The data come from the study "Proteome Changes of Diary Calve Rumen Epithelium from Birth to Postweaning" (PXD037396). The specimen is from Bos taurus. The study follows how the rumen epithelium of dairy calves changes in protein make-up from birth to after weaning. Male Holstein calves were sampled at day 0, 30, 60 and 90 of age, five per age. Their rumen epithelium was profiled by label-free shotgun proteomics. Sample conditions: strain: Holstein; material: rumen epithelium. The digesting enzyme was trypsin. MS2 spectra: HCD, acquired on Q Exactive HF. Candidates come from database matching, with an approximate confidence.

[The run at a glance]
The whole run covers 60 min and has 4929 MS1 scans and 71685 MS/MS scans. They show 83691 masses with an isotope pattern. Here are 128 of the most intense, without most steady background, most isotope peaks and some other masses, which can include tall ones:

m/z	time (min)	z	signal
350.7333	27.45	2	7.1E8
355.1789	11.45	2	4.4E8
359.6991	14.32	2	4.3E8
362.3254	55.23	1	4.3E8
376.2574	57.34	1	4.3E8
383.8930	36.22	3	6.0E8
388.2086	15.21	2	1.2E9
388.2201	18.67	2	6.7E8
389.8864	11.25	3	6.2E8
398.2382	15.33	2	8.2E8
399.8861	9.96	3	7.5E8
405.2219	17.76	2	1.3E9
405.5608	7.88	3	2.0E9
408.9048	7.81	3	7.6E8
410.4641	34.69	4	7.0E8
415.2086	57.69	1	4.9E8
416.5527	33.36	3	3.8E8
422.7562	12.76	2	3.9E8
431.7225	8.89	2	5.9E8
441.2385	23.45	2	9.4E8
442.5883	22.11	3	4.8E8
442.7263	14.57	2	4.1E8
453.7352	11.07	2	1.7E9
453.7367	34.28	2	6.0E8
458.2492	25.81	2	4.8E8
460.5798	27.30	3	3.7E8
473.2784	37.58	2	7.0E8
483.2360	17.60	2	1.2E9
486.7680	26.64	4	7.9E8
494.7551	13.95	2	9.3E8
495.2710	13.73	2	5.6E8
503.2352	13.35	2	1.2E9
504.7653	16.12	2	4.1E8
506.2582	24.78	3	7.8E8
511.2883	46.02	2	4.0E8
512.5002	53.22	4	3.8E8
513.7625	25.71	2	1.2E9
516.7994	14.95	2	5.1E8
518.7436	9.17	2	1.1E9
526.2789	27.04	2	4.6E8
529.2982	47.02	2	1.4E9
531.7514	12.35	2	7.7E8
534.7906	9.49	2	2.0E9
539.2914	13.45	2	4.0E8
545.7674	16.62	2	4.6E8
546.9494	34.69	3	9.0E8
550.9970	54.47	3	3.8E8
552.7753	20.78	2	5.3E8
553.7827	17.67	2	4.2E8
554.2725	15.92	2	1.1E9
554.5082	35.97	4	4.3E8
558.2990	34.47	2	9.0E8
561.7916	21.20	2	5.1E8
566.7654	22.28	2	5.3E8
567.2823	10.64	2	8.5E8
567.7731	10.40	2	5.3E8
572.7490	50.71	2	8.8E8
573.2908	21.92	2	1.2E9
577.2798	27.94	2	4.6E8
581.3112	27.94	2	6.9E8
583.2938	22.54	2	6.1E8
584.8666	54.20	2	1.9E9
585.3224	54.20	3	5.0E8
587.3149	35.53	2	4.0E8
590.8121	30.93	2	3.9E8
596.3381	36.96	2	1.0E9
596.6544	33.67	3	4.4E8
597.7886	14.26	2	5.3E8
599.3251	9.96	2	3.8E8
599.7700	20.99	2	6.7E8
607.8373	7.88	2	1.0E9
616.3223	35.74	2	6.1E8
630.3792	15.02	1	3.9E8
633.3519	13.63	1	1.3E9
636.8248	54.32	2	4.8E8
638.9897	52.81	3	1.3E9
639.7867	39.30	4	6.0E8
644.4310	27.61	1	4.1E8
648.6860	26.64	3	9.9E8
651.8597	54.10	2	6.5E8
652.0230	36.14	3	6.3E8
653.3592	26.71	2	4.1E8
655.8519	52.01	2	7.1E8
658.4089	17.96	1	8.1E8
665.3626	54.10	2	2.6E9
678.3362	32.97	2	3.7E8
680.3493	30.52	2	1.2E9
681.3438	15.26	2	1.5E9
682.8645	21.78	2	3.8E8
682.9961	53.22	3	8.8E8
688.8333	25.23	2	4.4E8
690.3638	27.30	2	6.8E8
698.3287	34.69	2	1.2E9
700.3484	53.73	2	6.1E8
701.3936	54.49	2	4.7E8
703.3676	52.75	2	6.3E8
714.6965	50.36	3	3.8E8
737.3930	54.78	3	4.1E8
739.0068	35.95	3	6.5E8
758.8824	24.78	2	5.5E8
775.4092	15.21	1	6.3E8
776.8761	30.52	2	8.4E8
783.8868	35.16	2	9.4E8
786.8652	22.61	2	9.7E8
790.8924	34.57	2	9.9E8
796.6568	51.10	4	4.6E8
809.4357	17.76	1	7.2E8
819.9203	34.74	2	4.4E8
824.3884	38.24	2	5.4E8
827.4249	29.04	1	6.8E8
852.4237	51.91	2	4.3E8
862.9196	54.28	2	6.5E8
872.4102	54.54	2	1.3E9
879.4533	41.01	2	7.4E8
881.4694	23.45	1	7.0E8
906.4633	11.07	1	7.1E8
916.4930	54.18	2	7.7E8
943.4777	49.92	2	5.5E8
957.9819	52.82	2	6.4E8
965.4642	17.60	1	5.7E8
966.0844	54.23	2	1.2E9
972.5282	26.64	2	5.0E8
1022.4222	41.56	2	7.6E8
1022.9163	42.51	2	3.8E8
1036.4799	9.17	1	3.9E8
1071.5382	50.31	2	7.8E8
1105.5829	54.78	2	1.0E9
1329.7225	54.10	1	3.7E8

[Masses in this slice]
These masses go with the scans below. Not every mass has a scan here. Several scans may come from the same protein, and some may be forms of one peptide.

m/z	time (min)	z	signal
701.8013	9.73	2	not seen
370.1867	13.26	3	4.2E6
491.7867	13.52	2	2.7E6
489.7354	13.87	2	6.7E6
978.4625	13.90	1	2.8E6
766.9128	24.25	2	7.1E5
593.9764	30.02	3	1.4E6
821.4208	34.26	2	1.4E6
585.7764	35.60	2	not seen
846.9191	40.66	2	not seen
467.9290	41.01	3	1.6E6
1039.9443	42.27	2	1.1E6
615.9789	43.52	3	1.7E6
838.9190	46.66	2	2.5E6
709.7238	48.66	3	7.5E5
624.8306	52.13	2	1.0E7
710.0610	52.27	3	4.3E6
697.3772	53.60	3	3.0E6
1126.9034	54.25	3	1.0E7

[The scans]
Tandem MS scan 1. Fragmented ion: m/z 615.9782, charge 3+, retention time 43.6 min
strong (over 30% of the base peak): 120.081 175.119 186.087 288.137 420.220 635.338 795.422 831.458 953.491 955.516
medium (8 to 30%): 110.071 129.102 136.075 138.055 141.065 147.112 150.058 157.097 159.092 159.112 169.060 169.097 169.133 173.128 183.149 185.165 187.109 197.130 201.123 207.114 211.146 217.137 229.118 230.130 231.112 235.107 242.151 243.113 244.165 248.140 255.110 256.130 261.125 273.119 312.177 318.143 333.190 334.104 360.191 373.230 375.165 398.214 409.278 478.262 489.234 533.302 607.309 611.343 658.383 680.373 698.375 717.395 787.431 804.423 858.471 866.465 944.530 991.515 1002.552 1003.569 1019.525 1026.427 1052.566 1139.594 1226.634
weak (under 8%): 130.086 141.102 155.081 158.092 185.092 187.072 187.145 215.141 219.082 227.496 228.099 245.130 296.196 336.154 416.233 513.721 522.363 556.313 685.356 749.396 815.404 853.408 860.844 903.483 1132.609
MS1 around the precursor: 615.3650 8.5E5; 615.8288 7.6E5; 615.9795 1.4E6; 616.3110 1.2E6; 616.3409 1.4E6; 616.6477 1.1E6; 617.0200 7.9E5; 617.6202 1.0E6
Interpreted peaks:
175.119,y1
312.177,y2
611.343,y4
698.375,y5
795.422,y6
398.214,y6++
866.465,y7
953.491,y8
1052.566,y9
1139.594,y10
1226.634,y11
186.087,b2
273.119,b3
680.373,y5-H2O
169.060,b2-NH3
255.110,b3-H2O
158.092,a2
256.130,int SAP
318.143,int SFT-H2O
336.154,int SFT
110.071,immonium H
120.081,immonium F
159.092,immonium W
Ranked matches:
1. ANSFTVSSVSAPSWLHR (very high)
From: Vigilin (HDLBP, A0A3Q1NND0)

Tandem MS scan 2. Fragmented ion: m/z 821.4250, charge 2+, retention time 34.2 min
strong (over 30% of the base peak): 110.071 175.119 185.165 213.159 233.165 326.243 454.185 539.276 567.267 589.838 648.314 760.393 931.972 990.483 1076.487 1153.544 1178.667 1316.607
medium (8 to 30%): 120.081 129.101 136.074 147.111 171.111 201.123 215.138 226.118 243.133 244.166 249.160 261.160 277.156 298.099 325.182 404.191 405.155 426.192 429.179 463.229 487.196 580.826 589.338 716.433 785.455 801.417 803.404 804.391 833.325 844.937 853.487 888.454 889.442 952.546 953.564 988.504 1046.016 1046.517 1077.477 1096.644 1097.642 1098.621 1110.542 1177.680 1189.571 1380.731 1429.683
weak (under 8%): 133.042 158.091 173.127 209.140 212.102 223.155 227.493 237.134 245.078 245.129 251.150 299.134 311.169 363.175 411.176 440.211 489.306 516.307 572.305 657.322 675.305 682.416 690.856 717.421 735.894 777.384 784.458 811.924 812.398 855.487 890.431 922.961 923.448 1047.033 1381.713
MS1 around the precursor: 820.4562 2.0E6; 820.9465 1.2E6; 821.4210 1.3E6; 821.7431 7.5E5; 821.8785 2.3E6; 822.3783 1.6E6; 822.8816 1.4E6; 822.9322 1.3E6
Interpreted peaks:
175.119,y1
760.393,y7
889.442,y8
990.483,y9
1153.544,y10
1316.607,y11
1429.683,y12
213.159,b2
326.243,b3
489.306,b4
158.091,y1-NH3
185.165,a2
136.074,immonium Y
Ranked matches:
1. VILYYTEPSSQVSR (very high)
From: Collagen type XV alpha 1 chain (COL15A1, F1MUC5)

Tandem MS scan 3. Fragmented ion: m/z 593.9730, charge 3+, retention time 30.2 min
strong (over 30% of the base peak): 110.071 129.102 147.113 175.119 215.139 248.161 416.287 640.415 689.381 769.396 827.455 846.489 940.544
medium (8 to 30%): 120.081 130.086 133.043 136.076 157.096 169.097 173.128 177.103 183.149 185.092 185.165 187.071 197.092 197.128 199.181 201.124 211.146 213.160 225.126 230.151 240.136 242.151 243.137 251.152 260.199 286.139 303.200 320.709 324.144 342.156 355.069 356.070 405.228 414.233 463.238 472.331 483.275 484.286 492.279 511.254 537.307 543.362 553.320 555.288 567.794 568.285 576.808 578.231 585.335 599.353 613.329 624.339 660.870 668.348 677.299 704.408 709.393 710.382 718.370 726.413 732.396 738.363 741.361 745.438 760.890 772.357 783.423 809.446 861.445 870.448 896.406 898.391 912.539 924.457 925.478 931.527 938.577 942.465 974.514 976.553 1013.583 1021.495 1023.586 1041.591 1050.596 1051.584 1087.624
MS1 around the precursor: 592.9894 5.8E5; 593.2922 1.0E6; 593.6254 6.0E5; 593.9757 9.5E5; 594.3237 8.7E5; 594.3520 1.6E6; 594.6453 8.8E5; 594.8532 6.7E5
Interpreted peaks:
175.119,y1
472.331,y4
543.362,y5
640.415,y6
320.709,y6++
1050.596,y10
660.870,y13++
689.381,y14++
769.396,y15++
243.137,b2
760.890,y15-NH3++
225.126,b2-H2O
896.406,b9-H2O
738.363,b15-NH3++
215.139,a2
240.136,int PAA
133.043,immonium C(cam)
Ranked matches:
1. ELC(+57.02)GGGRPSPEPAALLR (very high)
From: A-kinase anchoring protein 1 (AKAP1, E1BMU6)
Apparently also in the isolation window: RVLDELTLTK (2+, m/z 594.35): y1 147.113, y2 248.161, b4 484.286, b5 613.329, b6 726.413, b8 940.544, b9 1041.591

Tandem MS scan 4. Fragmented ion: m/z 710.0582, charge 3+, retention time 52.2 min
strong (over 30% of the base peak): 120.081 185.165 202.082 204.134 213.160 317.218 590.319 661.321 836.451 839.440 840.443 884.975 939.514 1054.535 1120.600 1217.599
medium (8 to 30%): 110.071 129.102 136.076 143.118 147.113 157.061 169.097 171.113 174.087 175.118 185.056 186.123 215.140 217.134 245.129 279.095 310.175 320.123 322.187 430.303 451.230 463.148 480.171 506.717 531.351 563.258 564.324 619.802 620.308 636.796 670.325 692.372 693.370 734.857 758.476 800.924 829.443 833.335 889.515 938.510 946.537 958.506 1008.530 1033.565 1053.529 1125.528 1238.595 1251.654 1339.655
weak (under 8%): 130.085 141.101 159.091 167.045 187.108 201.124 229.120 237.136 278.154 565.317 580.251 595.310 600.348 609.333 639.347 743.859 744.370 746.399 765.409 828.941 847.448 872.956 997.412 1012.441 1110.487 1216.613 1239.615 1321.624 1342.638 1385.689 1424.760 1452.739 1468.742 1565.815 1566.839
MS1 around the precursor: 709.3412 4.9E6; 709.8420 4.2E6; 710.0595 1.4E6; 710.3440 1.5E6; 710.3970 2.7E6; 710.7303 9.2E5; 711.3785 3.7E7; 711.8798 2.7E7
Interpreted peaks:
147.113,y1
204.134,y2
317.218,y3
430.303,y4
531.351,y5
765.409,y13++
800.924,y14++
836.451,y15++
884.975,y16++
590.319,y16+++
958.506,y17++
213.160,b2
129.102,y1-H2O
130.085,y1-NH3
186.123,y2-H2O
187.108,y2-NH3
692.372,y12-NH3++
620.308,b11-NH3++
185.165,a2
120.081,immonium F
Ranked matches:
1. IVFPAAEDREQDLITIIGK (very high)
From: Vigilin (HDLBP, A0A3Q1NND0)
Apparently also in the isolation window: SNYDVFQLEFR (2+, m/z 709.34): y1 175.118, b2 202.082, y2 322.187, y3 451.230, b4 480.171, y6 839.440, y7 938.510, y8 1053.529

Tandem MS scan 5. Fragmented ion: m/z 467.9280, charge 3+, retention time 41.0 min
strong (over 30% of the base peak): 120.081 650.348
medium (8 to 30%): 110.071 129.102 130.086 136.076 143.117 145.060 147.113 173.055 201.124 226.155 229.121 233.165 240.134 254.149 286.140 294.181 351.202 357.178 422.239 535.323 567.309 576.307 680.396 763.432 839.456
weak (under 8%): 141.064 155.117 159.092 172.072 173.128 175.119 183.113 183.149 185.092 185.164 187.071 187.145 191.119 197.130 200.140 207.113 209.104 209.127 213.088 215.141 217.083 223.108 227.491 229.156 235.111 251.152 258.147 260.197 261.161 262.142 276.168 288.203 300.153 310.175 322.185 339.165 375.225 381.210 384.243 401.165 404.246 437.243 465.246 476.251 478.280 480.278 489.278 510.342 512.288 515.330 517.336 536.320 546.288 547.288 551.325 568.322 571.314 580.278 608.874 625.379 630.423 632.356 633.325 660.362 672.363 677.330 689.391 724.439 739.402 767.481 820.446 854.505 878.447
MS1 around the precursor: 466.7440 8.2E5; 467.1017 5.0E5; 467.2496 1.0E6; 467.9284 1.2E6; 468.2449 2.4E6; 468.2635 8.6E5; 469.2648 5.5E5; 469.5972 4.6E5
Interpreted peaks:
147.113,y1
404.246,y4
517.336,y5
630.423,y6
767.481,y7
384.243,y7++
854.505,y8
478.280,y9++
571.314,y11++
381.210,y11+++
261.161,b2
129.102,y1-H2O
130.086,y1-NH3
229.156,y2-NH3
233.165,a2
110.071,immonium H
120.081,immonium F
Ranked matches:
1. FLADTSHLLSAVK (very high)
From: Nesprin-2 (SYNE2, F1MF78)
Apparently also in the isolation window: DGIDLAGFK (2+, m/z 468.25): b2 173.055, b3 286.140, y2 294.181, y3 351.202, b4 401.165, y4 422.239, y5 535.323, y6 650.348, y7 763.432

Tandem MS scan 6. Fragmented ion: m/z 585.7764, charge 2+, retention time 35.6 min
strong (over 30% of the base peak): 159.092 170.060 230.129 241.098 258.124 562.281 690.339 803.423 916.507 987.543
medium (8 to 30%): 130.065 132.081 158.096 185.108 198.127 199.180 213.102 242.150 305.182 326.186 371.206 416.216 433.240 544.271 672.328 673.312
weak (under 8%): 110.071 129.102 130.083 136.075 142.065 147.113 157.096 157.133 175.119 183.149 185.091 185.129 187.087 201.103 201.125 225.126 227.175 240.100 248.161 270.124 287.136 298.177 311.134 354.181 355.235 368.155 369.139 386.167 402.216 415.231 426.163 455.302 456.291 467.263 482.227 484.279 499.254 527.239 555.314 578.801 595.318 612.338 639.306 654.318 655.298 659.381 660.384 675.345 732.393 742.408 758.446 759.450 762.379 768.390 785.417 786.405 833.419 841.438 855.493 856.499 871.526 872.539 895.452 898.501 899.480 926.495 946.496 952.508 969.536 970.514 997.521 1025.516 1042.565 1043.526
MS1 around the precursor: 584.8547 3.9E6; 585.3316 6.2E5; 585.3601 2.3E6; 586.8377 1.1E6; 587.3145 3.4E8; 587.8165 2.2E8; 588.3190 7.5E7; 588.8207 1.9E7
Interpreted peaks: no ion series assigned
Ranked matches: unassigned

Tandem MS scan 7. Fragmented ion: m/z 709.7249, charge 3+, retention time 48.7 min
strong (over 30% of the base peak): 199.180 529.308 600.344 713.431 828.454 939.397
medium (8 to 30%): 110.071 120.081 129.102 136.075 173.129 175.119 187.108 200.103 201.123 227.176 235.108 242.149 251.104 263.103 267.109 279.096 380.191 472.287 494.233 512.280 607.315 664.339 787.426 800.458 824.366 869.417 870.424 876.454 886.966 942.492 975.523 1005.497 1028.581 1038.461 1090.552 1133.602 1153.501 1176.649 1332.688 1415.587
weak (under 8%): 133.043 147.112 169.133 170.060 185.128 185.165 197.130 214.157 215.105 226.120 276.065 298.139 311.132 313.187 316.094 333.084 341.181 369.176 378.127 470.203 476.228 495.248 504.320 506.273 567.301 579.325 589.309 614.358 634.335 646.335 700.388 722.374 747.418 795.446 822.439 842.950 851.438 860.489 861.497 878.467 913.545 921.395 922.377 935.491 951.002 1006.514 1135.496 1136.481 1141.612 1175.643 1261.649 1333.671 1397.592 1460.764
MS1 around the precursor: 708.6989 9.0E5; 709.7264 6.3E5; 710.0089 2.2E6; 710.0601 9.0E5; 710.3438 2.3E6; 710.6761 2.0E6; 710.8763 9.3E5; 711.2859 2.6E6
Interpreted peaks:
175.119,y1
506.273,y4
634.335,y5
747.418,y6
876.454,y7
1005.497,y8
1133.602,y9
567.301,y9++
1261.649,y10
1332.688,y11
1460.764,y12
787.426,y13++
851.438,y14++
886.966,y15++
951.002,y16++
227.176,b2
722.374,y12-NH3++
842.950,y14-NH3++
878.467,y15-NH3++
942.492,y16-NH3++
199.180,a2
Ranked matches:
1. LLQAQLQAQKEELQSLMR (very high)
From: Pre-B-cell leukemia transcription factor-interacting protein 1 (PBXIP1, A6QLY7)
Apparently also in the isolation window: EHINLGC(+57.02)DVDFDIAGPSIR (3+, m/z 710.01): b2 267.109, b3 380.191, y4 472.287, b4 494.233, y5 529.308, y6 600.344, b5 607.315, b6 664.339, y7 713.431, b7 824.366, y8 828.454, b8 939.397, y9 975.523, b9 1038.461, y10 1090.552, b12 1415.587

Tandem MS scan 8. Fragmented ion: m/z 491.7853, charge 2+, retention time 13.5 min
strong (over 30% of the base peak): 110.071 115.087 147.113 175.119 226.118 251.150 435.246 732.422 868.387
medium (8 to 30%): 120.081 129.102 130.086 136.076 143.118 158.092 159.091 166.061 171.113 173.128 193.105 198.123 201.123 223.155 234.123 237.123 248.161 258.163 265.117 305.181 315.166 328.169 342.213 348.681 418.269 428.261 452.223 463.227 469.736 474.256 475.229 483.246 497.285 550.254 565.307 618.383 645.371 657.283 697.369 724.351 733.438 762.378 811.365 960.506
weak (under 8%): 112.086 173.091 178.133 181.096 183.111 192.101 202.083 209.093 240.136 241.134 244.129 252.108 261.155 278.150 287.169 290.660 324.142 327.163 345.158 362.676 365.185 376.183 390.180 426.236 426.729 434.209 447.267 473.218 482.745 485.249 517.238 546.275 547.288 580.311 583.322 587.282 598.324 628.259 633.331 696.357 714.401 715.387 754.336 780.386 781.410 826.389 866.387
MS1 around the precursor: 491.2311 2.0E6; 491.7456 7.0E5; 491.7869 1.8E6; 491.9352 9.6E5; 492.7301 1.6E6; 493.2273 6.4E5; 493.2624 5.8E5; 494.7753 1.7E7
Interpreted peaks:
147.113,y1
248.161,y2
305.181,y3
418.269,y4
618.383,y6
732.422,y7
435.246,y8++
251.150,b2
452.223,b4
565.307,b5
129.102,y1-H2O
130.086,y1-NH3
287.169,y3-H2O
201.123,y4-NH3++
714.401,y7-H2O
715.387,y7-NH3
426.236,y8-H2O++
426.729,y8-NH3++
434.209,b4-H2O
223.155,a2
315.166,int NSL
110.071,immonium H
Ranked matches:
1. LHNSLIGTK (very high)
From: Vigilin (HDLBP, A0A3Q1NND0)

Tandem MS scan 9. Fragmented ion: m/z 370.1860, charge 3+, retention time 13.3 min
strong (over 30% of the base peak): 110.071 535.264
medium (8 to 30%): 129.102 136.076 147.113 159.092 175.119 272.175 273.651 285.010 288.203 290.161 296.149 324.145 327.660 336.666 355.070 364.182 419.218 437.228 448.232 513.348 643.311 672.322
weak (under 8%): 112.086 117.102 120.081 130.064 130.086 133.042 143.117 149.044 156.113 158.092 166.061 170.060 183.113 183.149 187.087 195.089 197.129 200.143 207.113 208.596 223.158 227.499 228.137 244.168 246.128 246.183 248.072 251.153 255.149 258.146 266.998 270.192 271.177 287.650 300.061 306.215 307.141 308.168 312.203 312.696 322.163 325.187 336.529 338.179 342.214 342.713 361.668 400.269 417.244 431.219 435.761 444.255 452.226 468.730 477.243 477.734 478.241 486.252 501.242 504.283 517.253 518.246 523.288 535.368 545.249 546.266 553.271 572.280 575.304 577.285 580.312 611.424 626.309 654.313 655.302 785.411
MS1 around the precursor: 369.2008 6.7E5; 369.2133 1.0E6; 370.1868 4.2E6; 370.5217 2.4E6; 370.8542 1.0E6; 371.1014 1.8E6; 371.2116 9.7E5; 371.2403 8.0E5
Interpreted peaks:
175.119,y1
288.203,y2
448.232,y3
535.264,y4
672.322,y5
336.666,y5++
785.411,y6
486.252,y7++
324.145,b2
437.228,b3
287.650,b4++
158.092,y1-NH3
270.192,y2-H2O
271.177,y2-NH3
517.253,y4-H2O
518.246,y4-NH3
654.313,y5-H2O
655.302,y5-NH3
327.660,y5-H2O++
477.243,y7-H2O++
477.734,y7-NH3++
419.218,b3-H2O
643.311,b5-H2O
322.163,b5-H2O++
296.149,a2
364.182,parent-H2O+++
248.072,int SC(+57.02)
338.179,int IHS
110.071,immonium H
112.086,immonium R-NH3
133.042,immonium C(cam)
159.092,immonium W
Ranked matches:
1. HWIHSC(+57.02)LR (very high)
From: 1-phosphatidylinositol 4,5-bisphosphate phosphodiesterase delta-1 (PLCD1, P10895)

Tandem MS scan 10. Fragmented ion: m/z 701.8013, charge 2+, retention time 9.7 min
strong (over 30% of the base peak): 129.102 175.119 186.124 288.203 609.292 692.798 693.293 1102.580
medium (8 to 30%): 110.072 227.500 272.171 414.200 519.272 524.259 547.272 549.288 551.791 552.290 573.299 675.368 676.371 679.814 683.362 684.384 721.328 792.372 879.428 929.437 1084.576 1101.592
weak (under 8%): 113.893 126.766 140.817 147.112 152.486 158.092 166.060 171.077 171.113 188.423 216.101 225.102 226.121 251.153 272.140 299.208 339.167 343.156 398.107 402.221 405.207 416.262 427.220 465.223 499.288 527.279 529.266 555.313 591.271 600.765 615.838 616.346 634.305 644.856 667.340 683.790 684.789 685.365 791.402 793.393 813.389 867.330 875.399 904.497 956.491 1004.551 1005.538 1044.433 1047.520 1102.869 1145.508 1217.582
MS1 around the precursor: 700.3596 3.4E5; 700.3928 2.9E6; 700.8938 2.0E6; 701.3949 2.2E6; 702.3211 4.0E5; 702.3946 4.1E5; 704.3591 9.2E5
Interpreted peaks:
175.119,y1
519.272,y4
634.305,y5
721.328,y6
792.372,y7
929.437,y8
465.223,y8++
1044.433,y9
1145.508,y10
158.092,y1-NH3
272.140,y2-NH3
867.330,b8-NH3
692.798,parent-H2O++
693.293,parent-NH3++
110.072,immonium H
Ranked matches:
1. QETDHASDMVNR (very high)
From: IQ motif containing GTPase activating protein 2 (IQGAP2, A0AAA9TLU6)

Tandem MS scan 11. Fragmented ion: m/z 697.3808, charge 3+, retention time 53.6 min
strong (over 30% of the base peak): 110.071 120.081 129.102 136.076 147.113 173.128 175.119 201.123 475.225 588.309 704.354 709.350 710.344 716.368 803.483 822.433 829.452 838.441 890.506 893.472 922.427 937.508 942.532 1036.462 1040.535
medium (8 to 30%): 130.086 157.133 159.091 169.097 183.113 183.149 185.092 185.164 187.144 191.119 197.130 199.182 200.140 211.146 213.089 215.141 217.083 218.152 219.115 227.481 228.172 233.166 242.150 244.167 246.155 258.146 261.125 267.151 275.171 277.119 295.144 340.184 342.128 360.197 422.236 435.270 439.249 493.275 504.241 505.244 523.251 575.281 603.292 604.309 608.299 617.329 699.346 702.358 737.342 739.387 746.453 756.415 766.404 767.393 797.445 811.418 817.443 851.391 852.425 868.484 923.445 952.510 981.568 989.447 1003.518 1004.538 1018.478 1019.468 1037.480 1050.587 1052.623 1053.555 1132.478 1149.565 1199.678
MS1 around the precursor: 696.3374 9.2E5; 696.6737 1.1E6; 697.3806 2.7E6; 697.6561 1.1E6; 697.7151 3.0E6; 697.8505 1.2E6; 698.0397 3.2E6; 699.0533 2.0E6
Interpreted peaks:
147.113,y1
275.171,y2
422.236,y3
493.275,y4
608.299,y5
709.350,y6
822.433,y7
893.472,y8
1040.535,y9
228.172,b2
838.441,b9
937.508,b10
1050.587,b11
129.102,y1-H2O
130.086,y1-NH3
258.146,y2-NH3
739.387,y14-NH3++
211.146,b2-NH3
120.081,immonium F
Ranked matches:
1. VKPSSPQGGVLFAITDAFQK (very high)
From: Collagen type XV alpha 1 chain (COL15A1, F1MUC5)
Apparently also in the isolation window: IHTATVDNANLLLQIDNAR (3+, m/z 698.05): y1 175.119, y2 246.155, y3 360.197, y4 475.225, y5 588.309, y6 716.368, y7 829.452, y8 942.532

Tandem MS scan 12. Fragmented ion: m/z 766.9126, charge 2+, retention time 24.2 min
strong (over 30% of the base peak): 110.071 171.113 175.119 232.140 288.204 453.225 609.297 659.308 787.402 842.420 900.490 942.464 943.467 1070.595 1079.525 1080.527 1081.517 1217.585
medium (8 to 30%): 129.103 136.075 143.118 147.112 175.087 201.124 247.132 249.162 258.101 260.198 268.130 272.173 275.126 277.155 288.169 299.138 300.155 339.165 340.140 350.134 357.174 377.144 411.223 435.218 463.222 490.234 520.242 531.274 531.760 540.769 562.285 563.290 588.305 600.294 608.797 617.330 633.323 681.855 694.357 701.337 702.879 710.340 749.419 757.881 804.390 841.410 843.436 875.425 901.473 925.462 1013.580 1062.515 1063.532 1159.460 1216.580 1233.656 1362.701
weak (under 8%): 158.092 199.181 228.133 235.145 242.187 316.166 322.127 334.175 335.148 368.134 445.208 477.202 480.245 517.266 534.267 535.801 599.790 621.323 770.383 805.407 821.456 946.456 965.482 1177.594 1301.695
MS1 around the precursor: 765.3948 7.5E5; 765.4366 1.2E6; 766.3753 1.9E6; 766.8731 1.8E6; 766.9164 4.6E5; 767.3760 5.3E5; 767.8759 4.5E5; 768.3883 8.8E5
Interpreted peaks:
175.119,y1
232.140,y2
659.308,y6
787.402,y7
900.490,y8
1013.580,y9
1070.595,y10
535.801,y10++
1233.656,y11
617.330,y11++
1362.701,y12
681.855,y12++
171.113,b2
300.155,b3
463.222,b4
520.242,b5
633.323,b6
158.092,y1-NH3
770.383,y7-NH3
445.208,b4-H2O
143.118,a2
334.175,int YGL
350.134,int EYG
136.075,immonium Y
Ranked matches:
1. AVEYGLIKPSQDGR (high)
From: Protein unc-45 homolog A (UNC45A, A0AAA9T3T4)

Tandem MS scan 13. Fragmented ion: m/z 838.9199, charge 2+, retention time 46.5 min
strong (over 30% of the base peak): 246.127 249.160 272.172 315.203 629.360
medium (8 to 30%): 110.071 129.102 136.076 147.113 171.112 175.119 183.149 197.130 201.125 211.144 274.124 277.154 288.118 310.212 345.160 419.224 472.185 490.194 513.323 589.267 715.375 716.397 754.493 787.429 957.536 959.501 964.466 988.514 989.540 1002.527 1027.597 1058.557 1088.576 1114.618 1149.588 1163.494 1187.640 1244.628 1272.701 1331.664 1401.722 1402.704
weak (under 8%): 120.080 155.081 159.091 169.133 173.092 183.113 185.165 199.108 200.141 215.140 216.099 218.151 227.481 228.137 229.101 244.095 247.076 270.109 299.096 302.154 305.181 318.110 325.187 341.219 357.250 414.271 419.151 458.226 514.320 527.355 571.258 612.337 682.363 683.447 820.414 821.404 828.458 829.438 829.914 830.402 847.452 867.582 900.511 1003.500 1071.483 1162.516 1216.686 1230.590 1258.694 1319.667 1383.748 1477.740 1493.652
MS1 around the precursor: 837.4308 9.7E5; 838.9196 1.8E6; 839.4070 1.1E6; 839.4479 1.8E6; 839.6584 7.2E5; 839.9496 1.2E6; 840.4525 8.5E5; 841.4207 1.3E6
Interpreted peaks:
147.113,y1
305.181,y3
419.224,y4
629.360,y6
716.397,y7
787.429,y8
900.511,y9
957.536,y10
1088.576,y11
1187.640,y12
1258.694,y13
173.092,b2
288.118,b3
490.194,b5
589.267,b6
129.102,y1-H2O
612.337,y6-NH3
155.081,b2-H2O
270.109,b3-H2O
472.185,b5-H2O
571.258,b6-H2O
829.914,parent-H2O++
830.402,parent-NH3++
302.154,int MAV
318.110,int ADM
325.187,int PLN
Ranked matches:
1. TADMAVMGLASPLNTGK (very high)
From: Collagen type XV alpha 1 chain (COL15A1, F1MUC5)

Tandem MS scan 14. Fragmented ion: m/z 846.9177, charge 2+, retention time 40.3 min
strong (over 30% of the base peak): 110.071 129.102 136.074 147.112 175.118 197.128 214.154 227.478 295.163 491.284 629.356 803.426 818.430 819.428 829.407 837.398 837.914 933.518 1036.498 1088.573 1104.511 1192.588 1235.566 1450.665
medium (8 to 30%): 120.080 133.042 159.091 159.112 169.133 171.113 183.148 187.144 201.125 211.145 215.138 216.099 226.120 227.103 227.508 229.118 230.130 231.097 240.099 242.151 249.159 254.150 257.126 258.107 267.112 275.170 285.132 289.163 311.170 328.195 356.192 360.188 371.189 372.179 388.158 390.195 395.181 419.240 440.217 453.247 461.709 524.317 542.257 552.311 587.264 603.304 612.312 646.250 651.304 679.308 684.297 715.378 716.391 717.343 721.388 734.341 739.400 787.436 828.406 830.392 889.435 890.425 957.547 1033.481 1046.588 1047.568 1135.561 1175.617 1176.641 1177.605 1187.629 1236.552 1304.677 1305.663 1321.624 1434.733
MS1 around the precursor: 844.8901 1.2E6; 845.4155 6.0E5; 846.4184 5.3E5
Interpreted peaks:
175.118,y1
889.435,y7
1036.498,y8
1135.561,y9
1192.588,y10
1321.624,y11
1434.733,y12
258.107,b2
371.189,b3
890.425,b8
240.099,b2-H2O
837.398,parent-H2O++
837.914,parent-NH3++
120.080,immonium F
Ranked matches:
1. QELEGVFSQEEQLR at M+1 (high)
From: Trichohyalin (TCHH, A0A3Q1LZM5)

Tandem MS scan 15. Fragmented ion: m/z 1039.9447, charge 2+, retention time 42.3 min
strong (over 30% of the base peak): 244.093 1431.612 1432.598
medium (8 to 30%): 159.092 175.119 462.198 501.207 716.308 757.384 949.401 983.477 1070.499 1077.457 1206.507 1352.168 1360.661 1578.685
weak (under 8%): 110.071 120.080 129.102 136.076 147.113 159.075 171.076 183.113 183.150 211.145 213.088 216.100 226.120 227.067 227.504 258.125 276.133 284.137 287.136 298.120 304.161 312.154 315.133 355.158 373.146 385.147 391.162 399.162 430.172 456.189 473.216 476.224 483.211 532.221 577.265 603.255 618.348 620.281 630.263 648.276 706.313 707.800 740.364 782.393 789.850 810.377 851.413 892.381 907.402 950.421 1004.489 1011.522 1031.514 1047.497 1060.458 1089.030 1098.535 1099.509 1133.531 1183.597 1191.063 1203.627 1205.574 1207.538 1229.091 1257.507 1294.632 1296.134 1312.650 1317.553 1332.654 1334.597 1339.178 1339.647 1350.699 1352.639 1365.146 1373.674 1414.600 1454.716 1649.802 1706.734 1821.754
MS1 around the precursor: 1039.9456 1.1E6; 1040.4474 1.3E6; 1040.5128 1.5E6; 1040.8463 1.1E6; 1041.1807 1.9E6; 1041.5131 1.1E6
Interpreted peaks:
175.119,y1
476.224,y3
577.265,y4
706.313,y5
892.381,y7
949.401,y8
1077.457,y9
1206.507,y10
1431.612,y12
716.308,y12++
1578.685,y13
789.850,y13++
1706.734,y15
1821.754,y16
258.125,b2
373.146,b3
430.172,b4
501.207,b5
648.276,b6
1317.553,y11-NH3
1414.600,y12-NH3
707.800,y12-NH3++
630.263,b6-H2O
473.216,a5
620.281,a6
244.093,int DGA
276.133,int GAF
355.158,int PQE
391.162,int DGAF
120.080,immonium F
159.092,immonium W
Ranked matches:
1. AWDGAFPQEQGGEETWDR (very high)
From: A-kinase anchoring protein 1 (AKAP1, E1BMU6)

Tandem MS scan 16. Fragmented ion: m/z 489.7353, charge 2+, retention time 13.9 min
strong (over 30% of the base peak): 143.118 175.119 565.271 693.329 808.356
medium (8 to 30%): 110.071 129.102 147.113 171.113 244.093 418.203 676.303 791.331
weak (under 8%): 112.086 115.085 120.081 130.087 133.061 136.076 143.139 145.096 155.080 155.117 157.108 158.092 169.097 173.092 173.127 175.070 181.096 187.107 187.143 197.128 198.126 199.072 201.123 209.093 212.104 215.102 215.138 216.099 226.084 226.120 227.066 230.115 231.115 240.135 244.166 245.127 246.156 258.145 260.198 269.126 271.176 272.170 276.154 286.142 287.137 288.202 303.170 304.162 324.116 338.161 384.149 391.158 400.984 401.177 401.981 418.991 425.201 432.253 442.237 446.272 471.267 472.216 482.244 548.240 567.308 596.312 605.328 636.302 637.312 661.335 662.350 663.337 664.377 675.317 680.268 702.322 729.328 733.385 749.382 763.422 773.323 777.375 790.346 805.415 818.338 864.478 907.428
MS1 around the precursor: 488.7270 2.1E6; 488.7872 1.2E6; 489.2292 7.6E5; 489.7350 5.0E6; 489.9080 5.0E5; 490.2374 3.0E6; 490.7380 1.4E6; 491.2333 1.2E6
Interpreted peaks:
175.119,y1
304.162,y2
418.203,y3
565.271,y4
693.329,y5
808.356,y6
907.428,y7
171.113,b2
286.142,b3
675.317,b6
157.108,y1-H2O
158.092,y1-NH3
287.137,y2-NH3
401.177,y3-NH3
548.240,y4-NH3
676.303,y5-NH3
338.161,y5-H2O++
790.346,y6-H2O
791.331,y6-NH3
143.118,a2
258.145,a3
187.107,int VD-CO
215.102,int VD
216.099,int DQ-CO
244.093,int DQ
391.158,int DQF
112.086,immonium R-NH3
120.081,immonium F
Ranked matches:
1. AVDQFNER (very high)
From: Cathelicidin-2 (CATHL2, P19660) (or a close relative)

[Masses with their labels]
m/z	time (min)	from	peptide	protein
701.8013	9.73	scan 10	QETDHASDMVNR	IQGAP2
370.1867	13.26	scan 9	HWIHSC(+57.02)LR	PLCD1
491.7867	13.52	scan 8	LHNSLIGTK	HDLBP
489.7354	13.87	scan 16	AVDQFNER	CATHL2 (or a close relative)
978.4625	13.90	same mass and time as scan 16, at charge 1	AVDQFNER	CATHL2 (or a close relative)
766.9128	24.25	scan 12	AVEYGLIKPSQDGR	UNC45A
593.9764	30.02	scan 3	ELC(+57.02)GGGRPSPEPAALLR	AKAP1
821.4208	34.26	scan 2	VILYYTEPSSQVSR	COL15A1
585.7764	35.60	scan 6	unknown	-
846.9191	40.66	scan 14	QELEGVFSQEEQLR at M+1	TCHH
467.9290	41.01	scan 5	FLADTSHLLSAVK	SYNE2
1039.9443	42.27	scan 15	AWDGAFPQEQGGEETWDR	AKAP1
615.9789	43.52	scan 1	ANSFTVSSVSAPSWLHR	HDLBP
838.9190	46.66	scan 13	TADMAVMGLASPLNTGK	COL15A1
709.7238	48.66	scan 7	LLQAQLQAQKEELQSLMR	PBXIP1
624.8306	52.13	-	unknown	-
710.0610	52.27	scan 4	IVFPAAEDREQDLITIIGK	HDLBP
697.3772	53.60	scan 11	VKPSSPQGGVLFAITDAFQK	COL15A1
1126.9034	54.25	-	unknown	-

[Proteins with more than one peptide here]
- Scans 1, 4 and 8: 3 peptides of Vigilin (HDLBP, A0A3Q1NND0). These scans cover residues 361-377, 664-672 and 761-779 of its 1268 residues.
- Scans 2, 11 and 13: 3 peptides of Collagen type XV alpha 1 chain (COL15A1, F1MUC5). These scans cover residues 93-112, 130-143 and 1339-1355 of its 1383 residues.
- Scans 3 and 15: 2 peptides of A-kinase anchoring protein 1 (AKAP1, E1BMU6). These scans cover residues 74-90 and 259-276 of its 843 residues.